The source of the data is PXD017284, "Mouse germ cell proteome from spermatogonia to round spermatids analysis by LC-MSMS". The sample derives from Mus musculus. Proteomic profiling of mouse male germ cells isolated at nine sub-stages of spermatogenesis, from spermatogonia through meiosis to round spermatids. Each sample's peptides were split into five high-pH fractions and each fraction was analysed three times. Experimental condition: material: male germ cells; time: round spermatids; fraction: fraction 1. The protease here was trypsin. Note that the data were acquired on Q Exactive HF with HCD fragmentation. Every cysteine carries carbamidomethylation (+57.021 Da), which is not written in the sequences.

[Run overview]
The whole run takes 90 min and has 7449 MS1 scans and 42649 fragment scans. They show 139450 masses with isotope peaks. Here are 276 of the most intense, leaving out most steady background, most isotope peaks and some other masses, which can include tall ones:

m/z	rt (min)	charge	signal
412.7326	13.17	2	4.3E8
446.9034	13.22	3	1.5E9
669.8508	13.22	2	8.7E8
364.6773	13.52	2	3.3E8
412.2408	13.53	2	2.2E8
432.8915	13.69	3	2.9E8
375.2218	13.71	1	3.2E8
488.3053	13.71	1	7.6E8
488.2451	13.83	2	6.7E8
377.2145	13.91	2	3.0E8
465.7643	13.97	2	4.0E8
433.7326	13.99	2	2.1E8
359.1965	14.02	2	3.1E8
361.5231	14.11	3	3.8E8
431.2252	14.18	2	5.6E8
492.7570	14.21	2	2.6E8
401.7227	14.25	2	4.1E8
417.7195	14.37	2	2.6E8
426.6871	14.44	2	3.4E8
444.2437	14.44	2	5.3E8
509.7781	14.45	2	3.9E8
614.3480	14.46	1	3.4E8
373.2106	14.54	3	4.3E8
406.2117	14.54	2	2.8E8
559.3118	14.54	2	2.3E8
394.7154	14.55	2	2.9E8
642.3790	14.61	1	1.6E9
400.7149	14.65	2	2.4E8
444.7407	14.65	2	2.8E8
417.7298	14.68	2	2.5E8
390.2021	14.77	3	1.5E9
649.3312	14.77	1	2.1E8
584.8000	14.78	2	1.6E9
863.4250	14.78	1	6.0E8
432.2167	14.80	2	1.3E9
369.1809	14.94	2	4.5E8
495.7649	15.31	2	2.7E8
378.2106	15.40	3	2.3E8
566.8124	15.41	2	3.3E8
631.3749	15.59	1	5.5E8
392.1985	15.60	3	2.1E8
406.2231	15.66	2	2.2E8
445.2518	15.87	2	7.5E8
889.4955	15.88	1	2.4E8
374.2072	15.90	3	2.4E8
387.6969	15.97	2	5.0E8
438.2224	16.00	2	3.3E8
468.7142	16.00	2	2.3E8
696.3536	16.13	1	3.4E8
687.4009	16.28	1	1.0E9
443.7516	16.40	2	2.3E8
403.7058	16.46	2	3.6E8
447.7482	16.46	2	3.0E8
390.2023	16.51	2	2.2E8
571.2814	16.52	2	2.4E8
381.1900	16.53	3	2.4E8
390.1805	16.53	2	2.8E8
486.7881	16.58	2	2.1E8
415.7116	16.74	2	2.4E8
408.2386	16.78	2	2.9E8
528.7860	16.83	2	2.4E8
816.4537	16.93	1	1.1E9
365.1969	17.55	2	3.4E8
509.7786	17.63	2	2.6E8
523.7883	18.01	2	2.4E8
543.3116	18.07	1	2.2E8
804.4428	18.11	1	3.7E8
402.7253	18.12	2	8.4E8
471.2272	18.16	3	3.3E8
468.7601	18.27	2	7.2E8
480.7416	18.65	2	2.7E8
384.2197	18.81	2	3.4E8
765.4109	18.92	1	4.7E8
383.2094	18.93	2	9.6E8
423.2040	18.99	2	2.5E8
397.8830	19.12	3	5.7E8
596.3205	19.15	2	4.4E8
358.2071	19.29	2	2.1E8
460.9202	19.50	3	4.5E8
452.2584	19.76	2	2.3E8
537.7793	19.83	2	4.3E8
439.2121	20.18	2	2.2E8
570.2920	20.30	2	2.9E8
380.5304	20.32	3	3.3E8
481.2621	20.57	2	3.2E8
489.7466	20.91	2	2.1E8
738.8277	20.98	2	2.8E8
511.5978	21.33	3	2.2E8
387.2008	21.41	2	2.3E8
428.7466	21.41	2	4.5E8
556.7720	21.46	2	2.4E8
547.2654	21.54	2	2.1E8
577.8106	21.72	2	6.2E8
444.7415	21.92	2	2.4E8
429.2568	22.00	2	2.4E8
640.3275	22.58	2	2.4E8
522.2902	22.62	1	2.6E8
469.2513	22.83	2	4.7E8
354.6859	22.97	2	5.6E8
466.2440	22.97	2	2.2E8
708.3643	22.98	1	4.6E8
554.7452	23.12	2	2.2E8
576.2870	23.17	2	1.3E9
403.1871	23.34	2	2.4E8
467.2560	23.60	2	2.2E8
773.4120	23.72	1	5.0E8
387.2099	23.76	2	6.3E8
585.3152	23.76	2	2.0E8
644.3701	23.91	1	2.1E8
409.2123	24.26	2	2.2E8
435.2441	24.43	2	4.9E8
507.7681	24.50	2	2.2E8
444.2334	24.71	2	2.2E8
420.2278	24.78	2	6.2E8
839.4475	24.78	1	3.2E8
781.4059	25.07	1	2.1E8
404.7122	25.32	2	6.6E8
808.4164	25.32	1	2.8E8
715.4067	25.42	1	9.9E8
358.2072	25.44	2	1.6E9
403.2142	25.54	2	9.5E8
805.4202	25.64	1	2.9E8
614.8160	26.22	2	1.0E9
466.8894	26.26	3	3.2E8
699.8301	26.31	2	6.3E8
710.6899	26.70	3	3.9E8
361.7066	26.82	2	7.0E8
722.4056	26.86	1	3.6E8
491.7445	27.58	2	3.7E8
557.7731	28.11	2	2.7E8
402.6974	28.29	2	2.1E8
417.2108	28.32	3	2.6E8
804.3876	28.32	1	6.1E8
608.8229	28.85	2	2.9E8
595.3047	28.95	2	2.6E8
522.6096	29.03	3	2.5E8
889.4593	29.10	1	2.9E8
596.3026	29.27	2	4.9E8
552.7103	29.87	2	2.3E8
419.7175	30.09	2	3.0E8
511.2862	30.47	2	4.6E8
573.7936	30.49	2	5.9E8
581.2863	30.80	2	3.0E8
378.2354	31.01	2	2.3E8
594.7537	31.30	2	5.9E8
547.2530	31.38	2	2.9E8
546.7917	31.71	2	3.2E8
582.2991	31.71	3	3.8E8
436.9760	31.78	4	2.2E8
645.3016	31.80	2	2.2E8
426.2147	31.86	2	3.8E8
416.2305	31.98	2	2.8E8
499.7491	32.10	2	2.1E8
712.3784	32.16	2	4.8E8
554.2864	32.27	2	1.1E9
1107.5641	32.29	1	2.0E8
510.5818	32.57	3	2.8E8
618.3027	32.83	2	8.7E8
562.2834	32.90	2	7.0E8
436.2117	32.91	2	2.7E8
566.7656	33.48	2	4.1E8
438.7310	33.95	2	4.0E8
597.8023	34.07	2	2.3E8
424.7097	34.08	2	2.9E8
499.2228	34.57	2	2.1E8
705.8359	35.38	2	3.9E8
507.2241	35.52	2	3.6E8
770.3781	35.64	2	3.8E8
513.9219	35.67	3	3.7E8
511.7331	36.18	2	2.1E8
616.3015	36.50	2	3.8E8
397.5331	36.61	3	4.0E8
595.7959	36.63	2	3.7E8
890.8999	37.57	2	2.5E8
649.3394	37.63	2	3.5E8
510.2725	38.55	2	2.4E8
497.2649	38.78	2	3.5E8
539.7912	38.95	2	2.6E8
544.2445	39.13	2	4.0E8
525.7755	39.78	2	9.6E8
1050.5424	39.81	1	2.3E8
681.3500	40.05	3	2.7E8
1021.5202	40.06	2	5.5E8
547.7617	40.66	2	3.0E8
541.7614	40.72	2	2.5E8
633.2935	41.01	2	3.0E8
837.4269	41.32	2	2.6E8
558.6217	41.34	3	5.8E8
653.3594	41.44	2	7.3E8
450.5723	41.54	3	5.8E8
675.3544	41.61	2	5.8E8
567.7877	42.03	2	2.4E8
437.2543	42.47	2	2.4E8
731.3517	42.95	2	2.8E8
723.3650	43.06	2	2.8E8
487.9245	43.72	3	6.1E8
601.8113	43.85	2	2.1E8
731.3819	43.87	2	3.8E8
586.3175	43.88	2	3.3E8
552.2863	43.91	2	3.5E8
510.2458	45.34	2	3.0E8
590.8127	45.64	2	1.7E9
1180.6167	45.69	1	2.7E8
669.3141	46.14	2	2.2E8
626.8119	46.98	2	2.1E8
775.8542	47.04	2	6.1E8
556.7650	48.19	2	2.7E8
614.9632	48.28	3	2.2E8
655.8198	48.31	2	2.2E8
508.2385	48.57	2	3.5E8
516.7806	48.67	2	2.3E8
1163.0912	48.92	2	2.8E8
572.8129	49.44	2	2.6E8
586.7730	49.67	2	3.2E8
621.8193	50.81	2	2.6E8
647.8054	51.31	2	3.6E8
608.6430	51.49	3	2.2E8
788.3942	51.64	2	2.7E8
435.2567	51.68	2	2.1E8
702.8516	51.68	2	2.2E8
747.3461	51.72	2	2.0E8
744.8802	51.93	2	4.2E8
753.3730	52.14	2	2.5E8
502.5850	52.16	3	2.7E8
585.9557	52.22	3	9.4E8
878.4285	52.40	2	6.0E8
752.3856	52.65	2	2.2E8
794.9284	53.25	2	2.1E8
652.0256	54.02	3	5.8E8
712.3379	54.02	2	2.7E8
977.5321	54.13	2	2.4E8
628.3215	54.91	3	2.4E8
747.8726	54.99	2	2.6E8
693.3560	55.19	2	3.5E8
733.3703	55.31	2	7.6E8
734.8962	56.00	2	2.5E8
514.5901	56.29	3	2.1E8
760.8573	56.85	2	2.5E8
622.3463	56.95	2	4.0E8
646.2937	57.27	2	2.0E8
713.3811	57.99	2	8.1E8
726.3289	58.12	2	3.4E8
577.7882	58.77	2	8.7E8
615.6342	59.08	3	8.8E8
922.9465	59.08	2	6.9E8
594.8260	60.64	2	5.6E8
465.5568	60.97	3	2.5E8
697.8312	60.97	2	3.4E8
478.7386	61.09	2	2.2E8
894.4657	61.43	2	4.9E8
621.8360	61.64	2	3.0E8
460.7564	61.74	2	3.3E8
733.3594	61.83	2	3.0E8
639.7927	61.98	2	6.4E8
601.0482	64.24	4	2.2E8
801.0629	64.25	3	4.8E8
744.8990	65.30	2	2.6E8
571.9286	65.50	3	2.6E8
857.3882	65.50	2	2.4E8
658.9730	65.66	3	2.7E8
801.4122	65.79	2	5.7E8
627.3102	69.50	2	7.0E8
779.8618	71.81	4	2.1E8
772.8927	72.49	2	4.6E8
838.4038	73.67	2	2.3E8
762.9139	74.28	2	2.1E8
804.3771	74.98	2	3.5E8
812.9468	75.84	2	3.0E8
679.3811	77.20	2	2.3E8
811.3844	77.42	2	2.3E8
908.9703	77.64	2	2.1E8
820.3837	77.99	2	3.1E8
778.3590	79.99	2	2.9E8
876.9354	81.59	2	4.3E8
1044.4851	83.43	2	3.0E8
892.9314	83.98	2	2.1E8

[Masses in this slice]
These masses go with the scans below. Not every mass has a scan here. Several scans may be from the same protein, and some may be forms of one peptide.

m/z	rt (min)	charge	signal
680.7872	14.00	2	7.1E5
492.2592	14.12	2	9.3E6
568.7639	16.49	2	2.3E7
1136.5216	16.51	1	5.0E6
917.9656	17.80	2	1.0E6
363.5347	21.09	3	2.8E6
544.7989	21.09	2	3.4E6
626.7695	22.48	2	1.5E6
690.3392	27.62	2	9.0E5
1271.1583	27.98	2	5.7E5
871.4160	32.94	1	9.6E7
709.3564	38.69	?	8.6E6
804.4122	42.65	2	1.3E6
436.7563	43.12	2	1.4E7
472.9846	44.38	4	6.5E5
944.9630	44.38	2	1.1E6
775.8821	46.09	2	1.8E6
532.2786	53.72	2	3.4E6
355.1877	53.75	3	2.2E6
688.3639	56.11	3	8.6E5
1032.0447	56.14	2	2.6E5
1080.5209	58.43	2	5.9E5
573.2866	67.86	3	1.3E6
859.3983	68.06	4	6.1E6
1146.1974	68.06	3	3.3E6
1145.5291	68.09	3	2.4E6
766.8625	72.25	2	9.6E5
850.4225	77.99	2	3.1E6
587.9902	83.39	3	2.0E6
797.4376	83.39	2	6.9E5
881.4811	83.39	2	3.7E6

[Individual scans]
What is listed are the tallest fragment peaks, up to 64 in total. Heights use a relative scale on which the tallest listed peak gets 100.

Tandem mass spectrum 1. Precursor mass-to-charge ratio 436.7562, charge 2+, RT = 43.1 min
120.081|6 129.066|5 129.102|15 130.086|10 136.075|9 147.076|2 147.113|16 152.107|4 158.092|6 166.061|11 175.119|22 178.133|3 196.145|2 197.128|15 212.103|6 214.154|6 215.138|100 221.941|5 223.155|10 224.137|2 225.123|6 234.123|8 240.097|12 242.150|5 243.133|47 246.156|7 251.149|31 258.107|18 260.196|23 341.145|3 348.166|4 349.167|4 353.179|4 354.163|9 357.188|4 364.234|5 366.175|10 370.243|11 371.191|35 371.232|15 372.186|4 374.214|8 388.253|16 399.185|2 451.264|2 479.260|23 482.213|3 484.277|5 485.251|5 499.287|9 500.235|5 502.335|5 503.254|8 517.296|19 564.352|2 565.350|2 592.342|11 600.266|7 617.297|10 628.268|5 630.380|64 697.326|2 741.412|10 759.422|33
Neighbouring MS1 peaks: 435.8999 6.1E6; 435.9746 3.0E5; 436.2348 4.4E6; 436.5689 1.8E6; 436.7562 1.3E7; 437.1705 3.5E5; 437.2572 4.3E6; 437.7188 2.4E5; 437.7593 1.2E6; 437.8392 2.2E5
Plausible peptides:
1. LELEQLK (very high)
Protein: Protein FAM114A2 (Fam114a2, Q8VE88)
Matched peaks: 215.138 [a2+], 630.380 [y5+], 243.133 [b2+], 371.191 [int(LEQ)], 759.422 [y6+], 260.196 [y2+], 517.296 [y4+], 258.107 [int(EQ)], 147.113 [y1+], 388.253 [y3+], 371.232 [y3-NH3+], 129.102 [y1-H2O+], 240.097 [int(EQ-H2O)], 370.243 [y3-H2O+], 130.086 [y1-NH3+], 741.412 [y6-H2O+], 499.287 [y4-H2O+], 225.123 [b2-H2O+], 214.154 [int(QL-CO)], 484.277 [int(LEQL)], 500.235 [int(ELEQ)], 242.150 [int(QL)], 353.179 [int(LEQ-H2O)]

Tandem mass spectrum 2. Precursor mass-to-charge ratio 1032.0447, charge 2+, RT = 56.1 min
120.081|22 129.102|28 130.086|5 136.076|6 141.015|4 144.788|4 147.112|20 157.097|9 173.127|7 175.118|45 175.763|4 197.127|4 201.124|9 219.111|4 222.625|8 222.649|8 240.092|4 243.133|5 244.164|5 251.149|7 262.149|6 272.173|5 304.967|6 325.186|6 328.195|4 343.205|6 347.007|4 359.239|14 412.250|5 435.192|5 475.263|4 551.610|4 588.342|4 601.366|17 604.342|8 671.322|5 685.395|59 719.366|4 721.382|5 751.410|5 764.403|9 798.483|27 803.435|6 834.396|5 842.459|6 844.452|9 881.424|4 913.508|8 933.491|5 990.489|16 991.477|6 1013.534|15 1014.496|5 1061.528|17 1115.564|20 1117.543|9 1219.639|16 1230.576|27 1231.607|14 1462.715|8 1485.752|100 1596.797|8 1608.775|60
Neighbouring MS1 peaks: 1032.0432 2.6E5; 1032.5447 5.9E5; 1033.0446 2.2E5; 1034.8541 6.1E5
Plausible peptides:
1. IHLREDLVQDQDLEAIR (high)
Protein: Protein zer-1 homolog (Zer1, Q80ZJ6)
Matched peaks: 175.118 [y1+], 601.366 [y5+], 1219.639 [b10+], 359.239 [y3+], 764.403 [b6+], 844.452 [y7+], 1462.715 [b12+], 251.149 [b2+]

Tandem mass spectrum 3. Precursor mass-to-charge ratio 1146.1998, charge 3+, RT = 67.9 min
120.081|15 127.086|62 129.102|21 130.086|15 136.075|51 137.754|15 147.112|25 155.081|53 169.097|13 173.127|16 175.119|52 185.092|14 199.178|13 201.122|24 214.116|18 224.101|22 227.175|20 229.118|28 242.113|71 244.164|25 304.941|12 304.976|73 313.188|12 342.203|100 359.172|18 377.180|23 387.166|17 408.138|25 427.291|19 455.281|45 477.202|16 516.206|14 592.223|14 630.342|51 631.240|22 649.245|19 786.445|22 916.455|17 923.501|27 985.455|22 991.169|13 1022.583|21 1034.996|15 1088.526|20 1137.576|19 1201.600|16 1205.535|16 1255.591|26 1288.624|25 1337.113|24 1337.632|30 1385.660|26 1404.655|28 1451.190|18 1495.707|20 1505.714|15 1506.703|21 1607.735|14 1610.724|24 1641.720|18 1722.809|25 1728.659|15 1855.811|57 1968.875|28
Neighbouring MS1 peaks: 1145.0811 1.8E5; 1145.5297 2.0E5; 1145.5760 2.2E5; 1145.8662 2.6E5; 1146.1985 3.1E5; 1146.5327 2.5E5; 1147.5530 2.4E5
Plausible peptides:
1. GPSYEDLYTQNVVINMDDQDDVHRPSLEGK isolated at M+2 (very high)
Protein: General transcription factor IIE subunit 1 (Gtf2e1, Q9D0D5)
Matched peaks: 242.113 [b3+], 127.086 [a2+], 1855.811 [y16+], 155.081 [b2+], 630.342 [y6+], 136.075 [imm Y], 229.118 [int(DL)], 1968.875 [y17+], 923.501 [y8+], 1255.591 [y22++], 408.138 [int(YED)], 147.112 [y1+], 1337.113 [y23++], 201.122 [int(SL)], 1610.724 [y14+], 224.101 [b3-H2O+], 786.445 [y7+], 631.240 [b6-H2O+], 1022.583 [y9+], 1506.703 [y26-H2O++], 129.102 [y1-H2O+], 1495.707 [y13+], 649.245 [b6+], 359.172 [int(INM)], 214.116 [a3+], 1451.190 [y25++], 387.166 [b4-H2O+], 173.127 [int(SL-CO)], 130.086 [y1-NH3+], 1607.735 [b28-NH3++], 592.223 [int(PSYED)], 516.206 [b5-H2O+], 185.092 [int(PS)], 313.188 [int(NVV)]

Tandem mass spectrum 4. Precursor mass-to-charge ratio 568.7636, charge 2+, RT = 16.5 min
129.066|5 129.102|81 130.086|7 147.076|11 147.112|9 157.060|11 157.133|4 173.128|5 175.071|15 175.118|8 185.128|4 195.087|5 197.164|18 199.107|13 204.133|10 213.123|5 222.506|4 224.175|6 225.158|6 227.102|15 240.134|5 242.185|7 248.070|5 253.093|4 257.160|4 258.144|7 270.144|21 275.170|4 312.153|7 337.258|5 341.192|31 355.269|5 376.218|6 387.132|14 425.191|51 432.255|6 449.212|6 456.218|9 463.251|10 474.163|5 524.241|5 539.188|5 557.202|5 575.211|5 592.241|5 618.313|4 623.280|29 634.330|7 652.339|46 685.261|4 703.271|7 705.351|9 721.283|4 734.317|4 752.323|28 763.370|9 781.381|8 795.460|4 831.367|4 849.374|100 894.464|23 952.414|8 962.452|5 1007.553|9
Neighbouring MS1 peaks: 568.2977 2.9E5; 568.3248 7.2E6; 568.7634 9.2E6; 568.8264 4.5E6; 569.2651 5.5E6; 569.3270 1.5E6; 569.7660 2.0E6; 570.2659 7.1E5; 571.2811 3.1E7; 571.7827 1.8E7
Plausible peptides:
1. SSLPECSTQK (very high)
Protein: Apoptotic chromatin condensation inducer in the nucleus (Acin1, Q9JIX8)
Matched peaks: 849.374 [y7+], 129.102 [y1-H2O+], 425.191 [y7++], 623.280 [y5+], 752.323 [y6+], 270.144 [b3-H2O+], 227.102 [int(PE)], 175.071 [b2+], 387.132 [int(PEC)], 199.107 [int(PE-CO)], 157.060 [b2-H2O+], 147.076 [a2+], 463.251 [y4+], 147.112 [y1+], 703.271 [int(PECSTQ)], 258.144 [y2-NH3+], 130.086 [y1-NH3+], 376.218 [y3+], 474.163 [int(PECS)], 962.452 [y8+], 575.211 [int(PECST)], 248.070 [int(CS)], 831.367 [y7-H2O+], 275.170 [y2+], 257.160 [y2-H2O+], 734.317 [y6-H2O+]
Apparently also in the isolation window: KLLEPVDHGK (2+), giving 204.133 [y2+], 242.185 [b2+], 341.192 [y3+], 355.269 [b3+], 456.218 [y4+], 652.339 [y6+], 781.381 [y7+], 795.460 [b7+], 894.464 [y8+], 1007.553 [y9+]

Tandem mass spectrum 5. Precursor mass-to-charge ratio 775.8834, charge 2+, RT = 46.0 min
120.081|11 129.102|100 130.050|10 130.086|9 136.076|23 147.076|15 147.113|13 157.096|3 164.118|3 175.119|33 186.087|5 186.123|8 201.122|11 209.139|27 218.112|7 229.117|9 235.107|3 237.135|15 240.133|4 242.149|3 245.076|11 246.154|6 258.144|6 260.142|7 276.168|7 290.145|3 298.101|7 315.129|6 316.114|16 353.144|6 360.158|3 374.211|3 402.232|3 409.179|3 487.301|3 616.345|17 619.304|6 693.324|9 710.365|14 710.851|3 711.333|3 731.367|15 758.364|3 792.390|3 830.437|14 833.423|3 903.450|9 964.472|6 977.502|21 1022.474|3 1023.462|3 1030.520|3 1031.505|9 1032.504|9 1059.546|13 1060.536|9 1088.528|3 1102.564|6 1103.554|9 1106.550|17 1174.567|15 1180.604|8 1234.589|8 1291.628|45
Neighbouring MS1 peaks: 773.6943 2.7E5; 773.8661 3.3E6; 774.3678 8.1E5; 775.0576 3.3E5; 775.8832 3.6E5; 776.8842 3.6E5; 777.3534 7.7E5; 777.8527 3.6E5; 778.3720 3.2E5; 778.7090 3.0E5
Plausible peptides:
1. MKGQEFVDEIQAR (very high)
Protein: Baculoviral IAP repeat-containing protein 2 (Birc2, Q62210)
Matched peaks: 1291.628 [y11+], 175.119 [y1+], 977.502 [y8+], 1106.550 [y9+], 616.345 [y5+], 731.367 [y6+], 710.365 [y12++], 830.437 [y7+], 120.081 [imm F], 1234.589 [y10+], 260.142 [b2+], 315.129 [int(GQE)], 246.154 [y2+], 487.301 [y4+], 1088.528 [y9-H2O+], 374.211 [y3+]

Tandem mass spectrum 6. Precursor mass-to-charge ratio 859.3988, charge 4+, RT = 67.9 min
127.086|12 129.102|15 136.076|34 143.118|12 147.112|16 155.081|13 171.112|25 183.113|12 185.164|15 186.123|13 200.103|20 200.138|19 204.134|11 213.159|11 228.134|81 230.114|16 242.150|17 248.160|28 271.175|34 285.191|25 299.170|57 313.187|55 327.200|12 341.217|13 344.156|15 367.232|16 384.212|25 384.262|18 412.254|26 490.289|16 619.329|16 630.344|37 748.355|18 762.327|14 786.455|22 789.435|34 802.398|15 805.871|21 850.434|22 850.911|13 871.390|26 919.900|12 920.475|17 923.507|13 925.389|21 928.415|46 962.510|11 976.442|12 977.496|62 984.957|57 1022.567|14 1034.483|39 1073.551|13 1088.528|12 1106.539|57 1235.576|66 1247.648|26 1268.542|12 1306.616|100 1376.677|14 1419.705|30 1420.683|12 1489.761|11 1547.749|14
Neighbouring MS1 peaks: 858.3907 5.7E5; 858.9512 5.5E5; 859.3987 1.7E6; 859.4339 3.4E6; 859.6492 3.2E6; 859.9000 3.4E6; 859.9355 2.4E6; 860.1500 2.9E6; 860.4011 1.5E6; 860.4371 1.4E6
Plausible peptides:
1. GPSYEDLYTQNVVINMDDQDDVHRPSLEGK (very high)
Protein: General transcription factor IIE subunit 1 (Gtf2e1, Q9D0D5)
Matched peaks: 984.957 [y17++], 313.187 [int(NVV)], 928.415 [y16++], 1034.483 [y18++], 630.344 [y6+], 136.076 [imm Y], 871.390 [y15++], 786.455 [y7+], 805.871 [y14++], 925.389 [b8+], 748.355 [y13++], 147.112 [y1+], 129.102 [y1-H2O+], 344.156 [int(TQN)], 762.327 [b7+], 1022.567 [y9+], 186.123 [y2-H2O+], 155.081 [b2+], 923.507 [y8+], 976.442 [y17-NH3++], 127.086 [a2+], 327.200 [int(VIN)], 919.900 [y16-NH3++], 1268.542 [b11+], 204.134 [y2+]
Apparently also in the isolation window: VAGALAEEGMGLEEITK (2+), giving 171.112 [b2+], 228.134 [b3+], 248.160 [y2+], 299.170 [b4+], 412.254 [b5+], 490.289 [y4+], 619.329 [y5+], 789.435 [y7+], 920.475 [y8+], 977.496 [y9+], 1106.539 [y10+], 1235.576 [y11+], 1306.616 [y12+], 1419.705 [y13+], 1547.749 [y15+]

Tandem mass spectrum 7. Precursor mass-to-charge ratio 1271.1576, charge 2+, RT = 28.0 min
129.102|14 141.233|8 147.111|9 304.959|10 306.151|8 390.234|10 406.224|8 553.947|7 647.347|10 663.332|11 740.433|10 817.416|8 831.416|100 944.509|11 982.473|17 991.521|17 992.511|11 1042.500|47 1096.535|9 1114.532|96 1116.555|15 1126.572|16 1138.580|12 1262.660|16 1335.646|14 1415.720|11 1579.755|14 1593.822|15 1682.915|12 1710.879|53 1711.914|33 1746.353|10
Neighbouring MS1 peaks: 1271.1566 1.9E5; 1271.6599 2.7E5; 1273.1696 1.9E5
Plausible peptides:
1. KRPETKPSSDLEASALPAQETASK (high)
Protein: a variant or close relative of Protein FAM114A2 (Fam114a2, Q8VE88)
Matched peaks: 831.416 [y8+], 1710.879 [b16+], 1126.572 [b10+], 129.102 [y1-H2O+], 1415.720 [y14+], 663.332 [y6+], 740.433 [b6+], 147.111 [y1+], 406.224 [y4+]

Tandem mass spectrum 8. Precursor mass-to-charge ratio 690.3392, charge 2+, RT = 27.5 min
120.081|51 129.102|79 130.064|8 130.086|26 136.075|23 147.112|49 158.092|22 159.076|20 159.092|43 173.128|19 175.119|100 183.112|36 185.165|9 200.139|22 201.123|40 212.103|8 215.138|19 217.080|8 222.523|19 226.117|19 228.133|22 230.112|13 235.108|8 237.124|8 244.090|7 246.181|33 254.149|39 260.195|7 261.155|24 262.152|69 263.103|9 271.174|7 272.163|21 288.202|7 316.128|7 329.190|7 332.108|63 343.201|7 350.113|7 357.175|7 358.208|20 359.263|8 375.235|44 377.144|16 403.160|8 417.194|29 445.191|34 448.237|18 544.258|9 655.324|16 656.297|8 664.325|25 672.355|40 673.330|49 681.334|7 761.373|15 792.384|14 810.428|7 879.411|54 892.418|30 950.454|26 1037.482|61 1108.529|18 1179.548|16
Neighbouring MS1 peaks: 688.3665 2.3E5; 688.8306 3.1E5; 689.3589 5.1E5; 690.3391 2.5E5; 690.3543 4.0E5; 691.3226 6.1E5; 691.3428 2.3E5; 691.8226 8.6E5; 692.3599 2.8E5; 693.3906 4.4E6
Plausible peptides:
1. LSAASASQSVTDSR (very high)
Protein: Tubulin monoglutamylase TTLL4 (Ttll4, Q80UG8)
Matched peaks: 175.119 [y1+], 262.152 [y2+], 1037.482 [y10+], 879.411 [y8+], 201.123 [b2+], 254.149 [b3-H2O+], 183.112 [b2-H2O+], 950.454 [y9+], 664.325 [y6+], 158.092 [y1-NH3+], 272.163 [b3+], 173.128 [a2+], 1108.529 [y11+], 1179.548 [y12+], 792.384 [y7+], 230.112 [int(SAA)], 212.103 [int(SAA-H2O)], 681.334 [precursor-H2O++], 343.201 [b4+]

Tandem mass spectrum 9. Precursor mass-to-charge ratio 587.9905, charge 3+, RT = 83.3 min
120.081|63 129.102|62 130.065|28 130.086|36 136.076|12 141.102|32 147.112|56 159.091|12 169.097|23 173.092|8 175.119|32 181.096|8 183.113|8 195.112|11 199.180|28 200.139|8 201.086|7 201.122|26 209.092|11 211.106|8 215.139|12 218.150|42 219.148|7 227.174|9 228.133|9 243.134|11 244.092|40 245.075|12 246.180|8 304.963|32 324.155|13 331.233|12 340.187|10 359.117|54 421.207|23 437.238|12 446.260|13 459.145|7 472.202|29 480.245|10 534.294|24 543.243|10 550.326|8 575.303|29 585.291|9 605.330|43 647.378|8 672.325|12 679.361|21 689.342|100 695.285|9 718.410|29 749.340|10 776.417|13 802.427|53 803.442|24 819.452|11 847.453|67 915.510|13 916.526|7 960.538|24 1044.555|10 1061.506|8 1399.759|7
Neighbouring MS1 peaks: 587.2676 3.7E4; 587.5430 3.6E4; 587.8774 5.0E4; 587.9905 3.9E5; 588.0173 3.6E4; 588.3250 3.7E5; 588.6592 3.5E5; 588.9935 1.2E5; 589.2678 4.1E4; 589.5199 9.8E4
Plausible peptides:
1. APPPELLEIINEDIAK (very high)
Protein: Protein disulfide-isomerase A6 (Pdia6, Q922R8)
Matched peaks: 689.342 [y6+], 847.453 [b8+], 129.102 [y1-H2O+], 147.112 [y1+], 359.117 [int(NED)], 802.427 [y7+], 605.330 [b6+], 218.150 [y2+], 244.092 [int(NE)], 130.086 [y1-NH3+], 141.102 [a2+], 718.410 [b7+], 472.202 [int(INED)], 575.303 [y5+], 199.180 [int(LL-CO)], 201.122 [y2-NH3+], 960.538 [b9+], 534.294 [int(PPPEL)], 421.207 [int(PPPE)], 169.097 [b2+], 679.361 [int(PPELLE)], 324.155 [int(PPE)], 446.260 [y4+], 915.510 [y8+], 215.139 [int(EL-CO)], 437.238 [int(PPEL)], 331.233 [y3+], 245.075 [int(ED)], 672.325 [y6-NH3+], 243.134 [int(EL)], 195.112 [int(PP)], 340.187 [int(PEL)], 1044.555 [y9+], 228.133 [int(IN)], 227.174 [int(LL)], 647.378 [int(PPPELL)], 550.326 [int(PPELL)], 200.139 [y2-H2O+], 1399.759 [y12+]

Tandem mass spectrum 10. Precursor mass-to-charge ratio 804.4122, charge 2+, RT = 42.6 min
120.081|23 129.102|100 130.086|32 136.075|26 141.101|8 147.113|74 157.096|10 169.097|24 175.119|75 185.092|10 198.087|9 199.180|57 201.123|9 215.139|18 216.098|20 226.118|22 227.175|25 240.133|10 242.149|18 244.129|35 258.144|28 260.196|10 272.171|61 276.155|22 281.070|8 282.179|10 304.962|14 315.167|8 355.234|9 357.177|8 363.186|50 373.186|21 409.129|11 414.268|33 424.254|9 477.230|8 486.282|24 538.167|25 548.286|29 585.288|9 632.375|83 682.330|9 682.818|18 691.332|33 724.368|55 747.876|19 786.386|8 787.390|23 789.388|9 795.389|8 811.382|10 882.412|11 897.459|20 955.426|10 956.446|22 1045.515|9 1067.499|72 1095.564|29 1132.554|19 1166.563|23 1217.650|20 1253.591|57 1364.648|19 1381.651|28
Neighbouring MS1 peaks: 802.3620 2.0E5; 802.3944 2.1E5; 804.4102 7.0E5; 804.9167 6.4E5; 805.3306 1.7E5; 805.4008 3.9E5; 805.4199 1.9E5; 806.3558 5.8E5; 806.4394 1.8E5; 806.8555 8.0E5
Plausible peptides:
1. LLQSVGQAPESISEK with a sodium ion in place of a proton (+21.982 Da) (unlocalised) (high)
Protein: NEDD8-activating enzyme E1 regulatory subunit (Nae1, Q8VBW6)
Matched peaks: 129.102 [y1-H2O+], 147.113 [y1+], 1067.499 [y10+], 199.180 [a2+], 1253.591 [y12+], 363.186 [y3+], 244.129 [int(SVG)], 691.332 [y13++], 130.086 [y1-NH3+], 1381.651 [y13+], 258.144 [y2-H2O+], 227.175 [b2+], 1166.563 [y11+], 226.118 [int(SVG-H2O)], 276.155 [y2+], 747.876 [y14++], 1132.554 [b11+], 1364.648 [y13-NH3+], 682.818 [y13-NH3++], 882.412 [y8+], 811.382 [y7+], 355.234 [b3+], 682.330 [y13-H2O++], 424.254 [b4-H2O+], 1045.515 [b10+], 315.167 [int(QSV)]

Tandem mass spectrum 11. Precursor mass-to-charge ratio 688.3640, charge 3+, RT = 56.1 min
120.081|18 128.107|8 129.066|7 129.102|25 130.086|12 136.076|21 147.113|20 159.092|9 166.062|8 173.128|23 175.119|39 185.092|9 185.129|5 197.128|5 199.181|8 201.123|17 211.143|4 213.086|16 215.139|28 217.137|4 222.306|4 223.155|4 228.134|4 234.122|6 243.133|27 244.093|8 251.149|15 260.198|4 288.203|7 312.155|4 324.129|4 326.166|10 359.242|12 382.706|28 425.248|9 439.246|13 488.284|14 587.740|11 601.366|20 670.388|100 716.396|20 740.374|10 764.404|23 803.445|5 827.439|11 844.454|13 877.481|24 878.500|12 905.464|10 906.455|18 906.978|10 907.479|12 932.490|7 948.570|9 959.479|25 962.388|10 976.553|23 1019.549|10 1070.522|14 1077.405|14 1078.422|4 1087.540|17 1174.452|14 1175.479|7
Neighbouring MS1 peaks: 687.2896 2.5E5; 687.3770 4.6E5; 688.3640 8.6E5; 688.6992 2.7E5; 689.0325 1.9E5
The same neutral mass as scan 2, at another charge and at about the same time. Shared peaks include scan 2's b2+, b6+, y1+, y3+, y5+ and y7+.
Plausible peptides:
1. IHLREDLVQDQDLEAIR (very high)
Protein: Protein zer-1 homolog (Zer1, Q80ZJ6)
Matched peaks: 175.119 [y1+], 382.706 [b6++], 959.479 [y8+], 877.481 [b7+], 764.404 [b6+], 976.553 [b8+], 716.396 [y6+], 601.366 [y5+], 1087.540 [y9+], 251.149 [b2+], 1070.522 [y9-NH3+], 488.284 [y4+], 844.454 [y7+], 439.246 [b7++], 359.242 [y3+], 907.479 [y15++ M+1], 827.439 [y7-NH3+], 906.978 [y15++], 288.203 [y2+], 223.155 [a2+]

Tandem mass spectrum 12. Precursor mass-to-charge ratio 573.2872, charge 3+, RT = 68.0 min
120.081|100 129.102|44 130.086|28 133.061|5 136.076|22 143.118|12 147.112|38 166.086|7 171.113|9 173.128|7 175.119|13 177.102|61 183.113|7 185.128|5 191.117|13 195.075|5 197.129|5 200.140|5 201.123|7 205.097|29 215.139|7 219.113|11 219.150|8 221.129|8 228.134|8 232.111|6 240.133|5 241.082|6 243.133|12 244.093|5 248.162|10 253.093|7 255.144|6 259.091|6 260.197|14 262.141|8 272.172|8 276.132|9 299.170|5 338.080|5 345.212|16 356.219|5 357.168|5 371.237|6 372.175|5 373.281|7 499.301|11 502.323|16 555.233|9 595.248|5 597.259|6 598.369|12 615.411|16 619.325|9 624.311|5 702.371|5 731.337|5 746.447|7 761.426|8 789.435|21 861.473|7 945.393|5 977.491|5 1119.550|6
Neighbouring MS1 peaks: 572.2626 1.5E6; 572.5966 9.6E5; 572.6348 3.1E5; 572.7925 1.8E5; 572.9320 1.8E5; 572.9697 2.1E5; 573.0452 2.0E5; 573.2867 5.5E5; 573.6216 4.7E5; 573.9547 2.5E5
Plausible peptides:
1. NPCVKEEDMLELLK (very high)
Protein: General transcription factor IIE subunit 1 (Gtf2e1, Q9D0D5)
Matched peaks: 129.102 [y1-H2O+], 147.112 [y1+], 130.086 [y1-NH3+], 502.323 [y4+], 615.411 [y5+], 260.197 [y2+], 373.281 [y3+], 746.447 [y6+], 861.473 [y7+], 1119.550 [y9+], 195.075 [b2-NH3+]

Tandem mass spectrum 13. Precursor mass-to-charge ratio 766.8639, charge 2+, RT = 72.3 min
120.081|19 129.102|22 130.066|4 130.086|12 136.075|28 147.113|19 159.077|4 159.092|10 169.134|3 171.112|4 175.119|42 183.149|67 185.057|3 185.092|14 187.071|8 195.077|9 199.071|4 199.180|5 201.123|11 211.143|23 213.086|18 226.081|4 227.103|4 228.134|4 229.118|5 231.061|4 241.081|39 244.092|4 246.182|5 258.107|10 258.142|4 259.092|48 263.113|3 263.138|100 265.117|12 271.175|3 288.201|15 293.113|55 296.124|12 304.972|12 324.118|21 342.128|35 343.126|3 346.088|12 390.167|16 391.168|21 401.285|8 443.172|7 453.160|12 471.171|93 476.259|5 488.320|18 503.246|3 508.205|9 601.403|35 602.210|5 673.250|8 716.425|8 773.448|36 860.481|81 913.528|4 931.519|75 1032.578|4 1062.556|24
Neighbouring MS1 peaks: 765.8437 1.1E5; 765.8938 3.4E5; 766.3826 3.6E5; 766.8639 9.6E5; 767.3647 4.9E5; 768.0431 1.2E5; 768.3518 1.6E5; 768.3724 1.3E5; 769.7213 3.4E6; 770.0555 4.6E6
Plausible peptides:
1. [Gln->pyro-Glu]-QTEEMASGDLSLIR (very high)
Protein: Baculoviral IAP repeat-containing protein 2 (Birc2, Q62210)
Matched peaks: 471.171 [b4+], 860.481 [y8+], 931.519 [y9+], 259.092 [int(EE)], 175.119 [y1+], 241.081 [int(EE-H2O)], 773.448 [y7+], 342.128 [b3+], 601.403 [y5+], 1062.556 [y10+], 324.118 [b3-H2O+], 213.086 [b2+], 488.320 [y4+], 288.201 [y2+], 185.092 [a2+], 453.160 [b4-H2O+], 201.123 [int(LS)], 195.077 [b2-H2O+], 401.285 [y3+], 716.425 [y6+], 673.250 [b6+], 443.172 [a4+], 229.118 [int(DL)], 602.210 [b5+], 159.077 [int(AS)], 271.175 [y2-NH3+]

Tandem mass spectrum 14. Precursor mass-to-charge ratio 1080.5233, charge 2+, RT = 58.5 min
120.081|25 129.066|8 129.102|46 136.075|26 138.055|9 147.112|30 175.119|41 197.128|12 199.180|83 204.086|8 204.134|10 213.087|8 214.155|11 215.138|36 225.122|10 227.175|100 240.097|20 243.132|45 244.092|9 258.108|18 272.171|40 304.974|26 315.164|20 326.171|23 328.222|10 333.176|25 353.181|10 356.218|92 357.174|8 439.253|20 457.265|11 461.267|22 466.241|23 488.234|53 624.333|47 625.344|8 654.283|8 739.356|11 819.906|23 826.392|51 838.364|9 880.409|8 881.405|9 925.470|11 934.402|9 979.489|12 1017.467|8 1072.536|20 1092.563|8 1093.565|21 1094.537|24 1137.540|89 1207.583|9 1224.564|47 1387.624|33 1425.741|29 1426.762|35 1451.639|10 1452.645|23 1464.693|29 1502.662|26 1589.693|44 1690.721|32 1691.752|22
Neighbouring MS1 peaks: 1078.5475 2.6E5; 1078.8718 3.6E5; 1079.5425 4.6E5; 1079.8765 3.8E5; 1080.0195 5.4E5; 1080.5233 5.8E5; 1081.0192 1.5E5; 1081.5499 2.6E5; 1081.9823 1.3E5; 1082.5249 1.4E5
Plausible peptides:
1. LLELTSDYSPDVSDYKEGK isolated at M+1 (very high)
Protein: Coilin (Coil, Q5SU73)
Matched peaks: 227.175 [b2+], 356.218 [b3+], 1137.540 [y10+], 199.180 [a2+], 826.392 [y7+], 1224.564 [y11+], 624.333 [y5+], 129.102 [y1-H2O+], 243.132 [int(LE)], 1589.693 [y14+], 215.138 [int(LT)], 1387.624 [y12+], 1690.721 [y15+], 147.112 [y1+], 1502.662 [y13+], 136.075 [imm Y], 333.176 [y3+], 461.267 [y4+], 315.164 [y3-H2O+], 197.128 [int(LT-H2O)], 739.356 [y6+], 457.265 [int(LELT)], 925.470 [y8+], 225.122 [int(LE-H2O)], 204.134 [y2+], 328.222 [a3+], 213.087 [int(PD)]

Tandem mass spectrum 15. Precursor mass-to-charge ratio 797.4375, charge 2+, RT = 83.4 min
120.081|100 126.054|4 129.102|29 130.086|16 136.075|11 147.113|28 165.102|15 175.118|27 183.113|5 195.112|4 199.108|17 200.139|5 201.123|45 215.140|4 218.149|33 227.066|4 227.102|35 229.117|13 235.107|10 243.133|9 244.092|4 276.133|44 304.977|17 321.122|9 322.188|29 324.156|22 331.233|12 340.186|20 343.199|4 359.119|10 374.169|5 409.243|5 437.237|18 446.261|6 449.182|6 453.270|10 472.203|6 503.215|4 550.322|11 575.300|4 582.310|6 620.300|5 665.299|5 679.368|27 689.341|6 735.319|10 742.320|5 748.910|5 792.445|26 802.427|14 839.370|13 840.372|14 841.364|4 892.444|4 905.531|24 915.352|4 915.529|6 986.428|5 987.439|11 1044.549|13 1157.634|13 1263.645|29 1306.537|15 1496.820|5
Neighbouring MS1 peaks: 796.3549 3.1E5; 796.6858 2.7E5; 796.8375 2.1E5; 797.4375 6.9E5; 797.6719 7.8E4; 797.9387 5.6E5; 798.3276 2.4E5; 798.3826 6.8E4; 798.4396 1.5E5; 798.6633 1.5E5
Compared with scan 9, the neutral mass is about 168.09 Da lighter. The two peak together, so the shorter may have broken off the longer in the ion source. Shared peaks include scan 9's y1+, y2+, y3+, y4+, y5+, y6+, y7+ and y9+. Moved by the same mass: scan 9's b6+ to 437.237 (b4+ here), b7+ to 550.322 (b5+ here), b8+ to 679.368 (b6+ here), b9+ to 792.445 (b7+ here).
Plausible peptides:
1. PPELLEIINEDIAK (very high)
Protein: Protein disulfide-isomerase A6 (Pdia6, Q922R8)
Matched peaks: 201.123 [y2-NH3+], 218.149 [y2+], 129.102 [y1-H2O+], 1263.645 [b11+], 147.113 [y1+], 679.368 [b6+], 792.445 [b7+], 905.531 [b8+], 324.156 [b3+], 340.186 [int(PEL)], 437.237 [b4+], 130.086 [y1-NH3+], 802.427 [y7+], 1157.634 [y10+], 1044.549 [y9+], 331.233 [y3+], 550.322 [b5+], 359.119 [int(NED)], 453.270 [int(PELL)], 689.341 [y6+], 582.310 [int(PELLE)], 446.261 [y4+], 472.203 [int(INED)], 200.139 [y2-H2O+], 1496.820 [y13+], 748.910 [y13++], 409.243 [a4+], 195.112 [b2+], 575.300 [y5+]

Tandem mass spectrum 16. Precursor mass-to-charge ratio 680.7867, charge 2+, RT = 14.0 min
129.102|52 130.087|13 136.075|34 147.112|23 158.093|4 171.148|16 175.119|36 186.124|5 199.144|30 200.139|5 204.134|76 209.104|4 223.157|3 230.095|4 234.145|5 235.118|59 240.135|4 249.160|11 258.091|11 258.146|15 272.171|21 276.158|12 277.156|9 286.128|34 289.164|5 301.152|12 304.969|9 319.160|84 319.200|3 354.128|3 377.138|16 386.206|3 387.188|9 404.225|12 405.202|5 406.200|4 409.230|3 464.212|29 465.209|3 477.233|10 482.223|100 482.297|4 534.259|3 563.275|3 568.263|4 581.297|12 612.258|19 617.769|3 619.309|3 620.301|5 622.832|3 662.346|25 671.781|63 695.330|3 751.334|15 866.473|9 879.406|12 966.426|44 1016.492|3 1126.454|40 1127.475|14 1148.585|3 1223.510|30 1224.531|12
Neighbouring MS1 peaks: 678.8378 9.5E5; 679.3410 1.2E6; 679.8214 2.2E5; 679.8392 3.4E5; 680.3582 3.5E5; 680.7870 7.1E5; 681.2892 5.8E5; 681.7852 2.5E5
Plausible peptides:
1. HPCSQMSEAASR (very high)
Protein: IQ calmodulin-binding motif-containing protein 1 (Iqcb1, Q8BP00)
Matched peaks: 671.781 [precursor-H2O++], 235.118 [b2+], 966.426 [y9+], 1126.454 [y10+], 175.119 [y1+], 1223.510 [y11+], 612.258 [y11++], 377.138 [b3-H2O+], 751.334 [y7+], 879.406 [y8+], 404.225 [y4+], 620.301 [y6+], 158.093 [y1-NH3+]

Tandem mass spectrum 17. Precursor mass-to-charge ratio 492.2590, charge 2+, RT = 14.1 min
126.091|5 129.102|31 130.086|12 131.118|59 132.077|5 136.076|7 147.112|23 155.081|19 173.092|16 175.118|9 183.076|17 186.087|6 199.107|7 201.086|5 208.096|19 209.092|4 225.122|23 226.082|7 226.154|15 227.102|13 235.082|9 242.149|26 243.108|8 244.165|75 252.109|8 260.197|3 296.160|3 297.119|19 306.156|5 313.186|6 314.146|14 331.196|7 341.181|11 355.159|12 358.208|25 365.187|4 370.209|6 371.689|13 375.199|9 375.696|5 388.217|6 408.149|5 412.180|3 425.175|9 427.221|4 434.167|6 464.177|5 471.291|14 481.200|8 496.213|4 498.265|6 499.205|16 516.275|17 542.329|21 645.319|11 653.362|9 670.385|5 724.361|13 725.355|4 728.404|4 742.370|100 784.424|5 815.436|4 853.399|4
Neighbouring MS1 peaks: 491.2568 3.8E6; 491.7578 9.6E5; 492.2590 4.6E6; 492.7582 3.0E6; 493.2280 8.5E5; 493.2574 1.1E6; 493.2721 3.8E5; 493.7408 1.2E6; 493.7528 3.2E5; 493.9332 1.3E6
Plausible peptides:
1. LQPEQGSPK (very high)
Protein: Apoptotic chromatin condensation inducer in the nucleus (Acin1, Q9JIX8)
Matched peaks: 742.370 [y7+], 244.165 [y2+], 129.102 [y1-H2O+], 242.149 [b2+], 147.112 [y1+], 225.122 [b2-NH3+], 516.275 [y5+], 226.154 [y2-H2O+], 227.102 [int(PE)], 371.689 [y7++], 724.361 [y7-H2O+], 130.086 [y1-NH3+], 355.159 [int(QPE)], 645.319 [y6+], 331.196 [y3+], 199.107 [int(PE-CO)], 370.209 [y4-H2O+], 186.087 [int(QG)], 313.186 [y3-H2O+], 388.217 [y4+], 498.265 [y5-H2O+], 209.092 [int(PE-H2O)], 853.399 [y8-NH3+], 412.180 [int(PEQG)]

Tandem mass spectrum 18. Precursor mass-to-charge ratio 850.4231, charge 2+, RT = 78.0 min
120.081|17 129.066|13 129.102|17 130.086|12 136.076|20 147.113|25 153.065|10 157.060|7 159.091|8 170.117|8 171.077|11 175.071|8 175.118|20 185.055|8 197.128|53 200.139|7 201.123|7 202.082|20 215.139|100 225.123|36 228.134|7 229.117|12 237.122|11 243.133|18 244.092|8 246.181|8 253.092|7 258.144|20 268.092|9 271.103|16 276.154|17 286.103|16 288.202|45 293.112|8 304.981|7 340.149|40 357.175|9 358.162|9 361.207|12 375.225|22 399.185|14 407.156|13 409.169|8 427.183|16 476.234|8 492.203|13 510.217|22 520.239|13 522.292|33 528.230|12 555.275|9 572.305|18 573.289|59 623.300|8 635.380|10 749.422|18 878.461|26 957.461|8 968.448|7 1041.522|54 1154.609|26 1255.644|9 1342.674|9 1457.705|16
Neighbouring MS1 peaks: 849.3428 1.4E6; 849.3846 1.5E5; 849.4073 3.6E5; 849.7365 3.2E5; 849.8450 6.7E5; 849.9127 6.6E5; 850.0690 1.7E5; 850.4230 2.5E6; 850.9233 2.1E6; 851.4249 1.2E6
Plausible peptides:
1. EIDSTLYENLFVEK (very high)
Protein: Baculoviral IAP repeat-containing protein 2 (Birc2, Q62210)
Matched peaks: 215.139 [a2+], 1041.522 [y8+], 340.149 [b3-H2O+], 225.123 [b2-H2O+], 522.292 [y4+], 878.461 [y7+], 1154.609 [y9+], 147.113 [y1+], 375.225 [y3+], 258.144 [y2-H2O+], 136.076 [imm Y], 243.133 [b2+], 749.422 [y6+], 276.154 [y2+], 129.102 [y1-H2O+], 120.081 [imm F], 1457.705 [y12+], 427.183 [b4-H2O+], 520.239 [int(LYEN)], 407.156 [int(YEN)], 130.086 [y1-NH3+], 229.117 [int(ID)], 528.230 [b5-H2O+], 635.380 [y5+], 1255.644 [y10+], 358.162 [b3+], 357.175 [int(ENL)], 1342.674 [y11+], 293.112 [int(YE)], 244.092 [int(EN)], 200.139 [int(NL-CO)], 228.134 [int(NL)], 201.123 [int(ID-CO)]

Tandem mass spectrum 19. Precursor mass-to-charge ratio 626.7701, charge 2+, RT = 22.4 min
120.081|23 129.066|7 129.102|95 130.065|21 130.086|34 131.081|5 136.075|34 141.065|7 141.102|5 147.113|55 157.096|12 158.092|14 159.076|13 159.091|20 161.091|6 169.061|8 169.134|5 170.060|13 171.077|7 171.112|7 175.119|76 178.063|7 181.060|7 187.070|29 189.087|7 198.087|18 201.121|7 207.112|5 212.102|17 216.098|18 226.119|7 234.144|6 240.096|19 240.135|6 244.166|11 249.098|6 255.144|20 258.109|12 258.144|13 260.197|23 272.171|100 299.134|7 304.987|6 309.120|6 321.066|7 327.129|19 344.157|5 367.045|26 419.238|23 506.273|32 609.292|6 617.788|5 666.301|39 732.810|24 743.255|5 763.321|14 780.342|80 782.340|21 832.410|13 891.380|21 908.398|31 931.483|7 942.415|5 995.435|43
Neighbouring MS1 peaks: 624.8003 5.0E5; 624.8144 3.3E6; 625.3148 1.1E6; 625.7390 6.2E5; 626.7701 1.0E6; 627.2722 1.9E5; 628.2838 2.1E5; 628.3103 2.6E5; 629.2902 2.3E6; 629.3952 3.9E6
Plausible peptides:
1. EGASQNCSFPR (very high)
Protein: Coilin (Coil, Q5SU73)
Matched peaks: 272.171 [y2+], 780.342 [y6+], 175.119 [y1+], 995.435 [y8+], 666.301 [y5+], 506.273 [y4+], 908.398 [y7+], 187.070 [b2+], 120.081 [imm F], 419.238 [y3+], 891.380 [y7-NH3+], 255.144 [y2-NH3+], 240.096 [b3-H2O+], 327.129 [b4-H2O+], 216.098 [int(SQ)], 198.087 [int(SQ-H2O)], 763.321 [y6-NH3+], 158.092 [y1-NH3+], 159.076 [a2+], 258.109 [b3+], 169.061 [b2-H2O+], 129.066 [int(GA)], 344.157 [int(GASQ)]

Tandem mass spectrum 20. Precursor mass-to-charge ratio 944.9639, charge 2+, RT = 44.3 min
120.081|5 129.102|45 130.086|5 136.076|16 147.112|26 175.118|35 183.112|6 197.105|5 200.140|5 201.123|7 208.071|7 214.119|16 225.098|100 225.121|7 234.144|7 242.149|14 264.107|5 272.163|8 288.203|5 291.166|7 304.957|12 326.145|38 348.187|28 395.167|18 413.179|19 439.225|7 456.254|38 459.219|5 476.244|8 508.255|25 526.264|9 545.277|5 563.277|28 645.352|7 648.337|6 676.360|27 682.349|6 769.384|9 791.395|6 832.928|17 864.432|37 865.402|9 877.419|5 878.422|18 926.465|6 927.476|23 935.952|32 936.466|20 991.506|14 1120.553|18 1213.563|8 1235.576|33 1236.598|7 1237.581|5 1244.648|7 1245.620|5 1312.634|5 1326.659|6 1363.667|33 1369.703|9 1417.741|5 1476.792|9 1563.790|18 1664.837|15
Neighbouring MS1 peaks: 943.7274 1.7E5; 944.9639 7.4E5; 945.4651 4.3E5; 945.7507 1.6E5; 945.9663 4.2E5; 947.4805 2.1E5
Plausible peptides:
1. SHTSLKDELSDISQGGSK (very high)
Protein: a variant or close relative of C-Jun-amino-terminal kinase-interacting protein 4 (Spag9, Q58A65)
Matched peaks: 225.098 [b2+], 129.102 [y1-H2O+], 326.145 [b3+], 1235.576 [y12+], 1363.667 [y13+], 935.952 [precursor-H2O++], 563.277 [y6+], 348.187 [y4+], 676.360 [y7+], 147.112 [y1+], 508.255 [b5-H2O+], 936.466 [precursor-NH3++], 413.179 [b4+], 878.422 [y9+], 1120.553 [y11+], 395.167 [b4-H2O+], 1563.790 [y15+], 832.928 [y16++], 1664.837 [y16+], 991.506 [y10+], 526.264 [b5+], 769.384 [b7+], 476.244 [y5+], 1213.563 [b11+], 234.144 [y2+], 201.123 [int(SL)], 291.166 [y3+], 682.349 [y13++], 1326.659 [b12+], 183.112 [int(SL-H2O)], 791.395 [y8+], 197.105 [a2+], 459.219 [y5-NH3+], 130.086 [y1-NH3+], 545.277 [y6-H2O+]

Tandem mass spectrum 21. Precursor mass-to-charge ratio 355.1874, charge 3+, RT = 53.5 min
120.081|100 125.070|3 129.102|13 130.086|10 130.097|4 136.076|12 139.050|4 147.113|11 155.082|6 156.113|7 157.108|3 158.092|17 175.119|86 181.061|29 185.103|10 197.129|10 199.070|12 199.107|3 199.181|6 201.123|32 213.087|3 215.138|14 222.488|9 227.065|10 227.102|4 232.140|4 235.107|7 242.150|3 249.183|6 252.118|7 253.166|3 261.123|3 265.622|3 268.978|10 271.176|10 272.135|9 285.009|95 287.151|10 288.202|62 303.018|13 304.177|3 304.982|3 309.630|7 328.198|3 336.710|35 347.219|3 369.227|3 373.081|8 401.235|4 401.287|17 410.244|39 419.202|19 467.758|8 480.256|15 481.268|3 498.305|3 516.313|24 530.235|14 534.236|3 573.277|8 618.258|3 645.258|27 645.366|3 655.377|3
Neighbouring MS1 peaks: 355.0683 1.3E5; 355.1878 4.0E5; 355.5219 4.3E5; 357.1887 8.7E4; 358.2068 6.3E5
Plausible peptides:
1. EDFRDLIR (very high)
Protein: NEDD8-activating enzyme E1 regulatory subunit (Nae1, Q8VBW6)
Matched peaks: 120.081 [imm F], 175.119 [y1+], 288.202 [y2+], 410.244 [y6++], 336.710 [y5++], 645.258 [b5-H2O+], 516.313 [y4+], 419.202 [int(DFR)], 158.092 [y1-NH3+], 401.287 [y3+], 530.235 [b4-H2O+], 271.176 [y2-NH3+], 227.065 [b2-H2O+], 272.135 [int(RD)], 467.758 [y7++], 401.235 [y6-H2O++], 265.622 [b4-H2O++], 328.198 [y5-NH3++], 498.305 [y4-H2O+], 157.108 [y1-H2O+], 304.177 [int(FR)]

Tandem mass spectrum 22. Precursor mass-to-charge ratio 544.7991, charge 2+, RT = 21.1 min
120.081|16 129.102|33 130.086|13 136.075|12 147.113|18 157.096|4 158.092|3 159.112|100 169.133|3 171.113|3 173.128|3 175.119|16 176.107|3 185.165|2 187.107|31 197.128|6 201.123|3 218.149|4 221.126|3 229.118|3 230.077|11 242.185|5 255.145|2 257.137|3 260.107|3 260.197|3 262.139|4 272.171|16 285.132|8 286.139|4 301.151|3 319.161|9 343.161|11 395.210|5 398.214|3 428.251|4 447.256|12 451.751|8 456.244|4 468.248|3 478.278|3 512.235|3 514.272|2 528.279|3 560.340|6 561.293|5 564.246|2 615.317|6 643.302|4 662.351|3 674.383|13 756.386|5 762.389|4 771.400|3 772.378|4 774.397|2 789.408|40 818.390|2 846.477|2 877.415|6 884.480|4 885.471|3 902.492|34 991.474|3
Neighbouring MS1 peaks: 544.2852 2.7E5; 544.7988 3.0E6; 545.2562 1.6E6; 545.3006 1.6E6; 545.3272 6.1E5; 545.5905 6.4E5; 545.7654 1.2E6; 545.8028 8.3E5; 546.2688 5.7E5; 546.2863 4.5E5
Plausible peptides:
1. SVLN[Deamidated]NLKGDK (high)
Protein: General transcription factor IIE subunit 1 (Gtf2e1, Q9D0D5)
Matched peaks: 159.112 [a2+], 789.408 [y7+], 902.492 [y8+], 129.102 [y1-H2O+], 187.107 [b2+], 147.113 [y1+], 674.383 [y6+], 130.086 [y1-NH3+], 447.256 [y4+], 343.161 [int(LN[Deamidated]N)], 230.077 [int(N[Deamidated]N)], 319.161 [y3+], 451.751 [y8++], 560.340 [y5+], 395.210 [y7++], 242.185 [int(LK)], 262.139 [y2+], 456.244 [int(LN[Deamidated]NL)], 884.480 [y8-H2O+], 772.378 [y7-NH3+], 771.400 [y7-H2O+], 201.123 [int(LN[Deamidated]-CO)], 885.471 [y8-NH3+], 229.118 [int(LN[Deamidated])], 512.235 [b5-NH3+], 301.151 [y3-H2O+]

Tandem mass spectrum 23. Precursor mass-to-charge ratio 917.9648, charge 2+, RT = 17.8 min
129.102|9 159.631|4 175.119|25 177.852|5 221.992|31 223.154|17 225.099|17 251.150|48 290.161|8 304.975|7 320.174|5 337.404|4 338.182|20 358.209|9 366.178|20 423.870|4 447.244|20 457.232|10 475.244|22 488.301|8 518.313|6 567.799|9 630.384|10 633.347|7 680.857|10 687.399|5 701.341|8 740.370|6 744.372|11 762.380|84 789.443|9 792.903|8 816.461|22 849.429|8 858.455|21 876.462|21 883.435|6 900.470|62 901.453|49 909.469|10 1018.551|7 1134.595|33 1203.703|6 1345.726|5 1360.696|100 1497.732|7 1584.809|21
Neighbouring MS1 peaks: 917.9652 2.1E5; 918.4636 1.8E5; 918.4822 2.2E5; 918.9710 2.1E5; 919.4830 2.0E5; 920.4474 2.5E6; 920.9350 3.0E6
Plausible peptides:
1. HLSHPEPEQQHVIQR (high)
Protein: Apoptotic chromatin condensation inducer in the nucleus (Acin1, Q9JIX8)
Matched peaks: 1360.696 [y11+], 251.150 [b2+], 1134.595 [y9+], 175.119 [y1+], 475.244 [b4+], 1584.809 [y13+], 338.182 [b3+], 447.244 [a4+], 225.099 [int(SH)], 223.154 [a2+], 680.857 [y11++], 457.232 [b4-H2O+], 909.469 [precursor-NH3++], 567.799 [y9++], 792.903 [y13++], 701.341 [b6+], 849.429 [y14++], 1497.732 [y12+], 740.370 [y12-H2O++], 320.174 [b3-H2O+]

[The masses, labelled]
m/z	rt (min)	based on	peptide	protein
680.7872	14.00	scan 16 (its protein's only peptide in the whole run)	HPCSQMSEAASR	Iqcb1 (rests on one peptide)
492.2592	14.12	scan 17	LQPEQGSPK	Acin1
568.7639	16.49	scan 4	SSLPECSTQK	Acin1
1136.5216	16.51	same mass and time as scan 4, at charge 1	SSLPECSTQK	Acin1
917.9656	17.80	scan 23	HLSHPEPEQQHVIQR	Acin1
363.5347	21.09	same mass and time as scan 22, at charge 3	SVLN[Deamidated]NLKGDK	Gtf2e1
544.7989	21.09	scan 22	SVLN[Deamidated]NLKGDK	Gtf2e1
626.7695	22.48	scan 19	EGASQNCSFPR	Coil
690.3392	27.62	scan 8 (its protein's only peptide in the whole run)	LSAASASQSVTDSR	Ttll4 (rests on one peptide)
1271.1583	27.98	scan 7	KRPETKPSSDLEASALPAQETASK	a variant or close relative of Fam114a2
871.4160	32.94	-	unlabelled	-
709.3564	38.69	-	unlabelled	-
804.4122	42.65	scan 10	LLQSVGQAPESISEK with a sodium ion in place of a proton (+21.982 Da) (unlocalised)	Nae1
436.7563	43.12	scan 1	LELEQLK	Fam114a2
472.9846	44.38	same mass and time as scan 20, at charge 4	SHTSLKDELSDISQGGSK	a variant or close relative of Spag9
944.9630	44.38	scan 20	SHTSLKDELSDISQGGSK	a variant or close relative of Spag9
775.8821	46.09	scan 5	MKGQEFVDEIQAR	Birc2
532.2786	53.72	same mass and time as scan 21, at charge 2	EDFRDLIR	Nae1
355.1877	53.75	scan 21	EDFRDLIR	Nae1
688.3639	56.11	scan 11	IHLREDLVQDQDLEAIR	Zer1
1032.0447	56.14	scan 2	IHLREDLVQDQDLEAIR	Zer1
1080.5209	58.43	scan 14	LLELTSDYSPDVSDYKEGK isolated at M+1	Coil
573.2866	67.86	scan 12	NPCVKEEDMLELLK	Gtf2e1
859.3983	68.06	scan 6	GPSYEDLYTQNVVINMDDQDDVHRPSLEGK	Gtf2e1
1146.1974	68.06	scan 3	GPSYEDLYTQNVVINMDDQDDVHRPSLEGK isolated at M+2	Gtf2e1
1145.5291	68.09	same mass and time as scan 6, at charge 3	GPSYEDLYTQNVVINMDDQDDVHRPSLEGK	Gtf2e1
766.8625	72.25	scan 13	[Gln->pyro-Glu]-QTEEMASGDLSLIR	Birc2
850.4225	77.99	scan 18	EIDSTLYENLFVEK	Birc2
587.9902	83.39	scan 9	APPPELLEIINEDIAK	Pdia6
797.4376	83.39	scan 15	PPELLEIINEDIAK	Pdia6
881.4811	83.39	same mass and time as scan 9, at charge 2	APPPELLEIINEDIAK	Pdia6

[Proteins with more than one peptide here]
- Scans 1 and 7: 2 peptides of Protein FAM114A2 (Fam114a2, Q8VE88) or of its close relatives.
- Scans 3, 6, 12 and 22: 3 peptides of General transcription factor IIE subunit 1 (Gtf2e1, Q9D0D5). These scans cover residues 40-53, 61-70 and 243-272 of its 440 residues.
- Scans 4, 17 and 23: 3 peptides of Apoptotic chromatin condensation inducer in the nucleus (Acin1, Q9JIX8). These scans cover residues 508-517 and 708-731 of its 1338 residues.
- Scans 5, 13 and 18: 3 peptides of Baculoviral IAP repeat-containing protein 2 (Birc2, Q62210). These scans cover residues 332-344, 443-456 and 524-537 of its 612 residues.
- Scans 9 and 15: 2 peptides of Protein disulfide-isomerase A6 (Pdia6, Q922R8). These scans cover residues 273-288 of its 440 residues.
- Scans 10 and 21: 2 peptides of NEDD8-activating enzyme E1 regulatory subunit (Nae1, Q8VBW6). These scans cover residues 241-248 and 364-378 of its 534 residues.
- Scans 14 and 19: 2 peptides of Coilin (Coil, Q5SU73). These scans cover residues 210-220 and 478-496 of its 570 residues.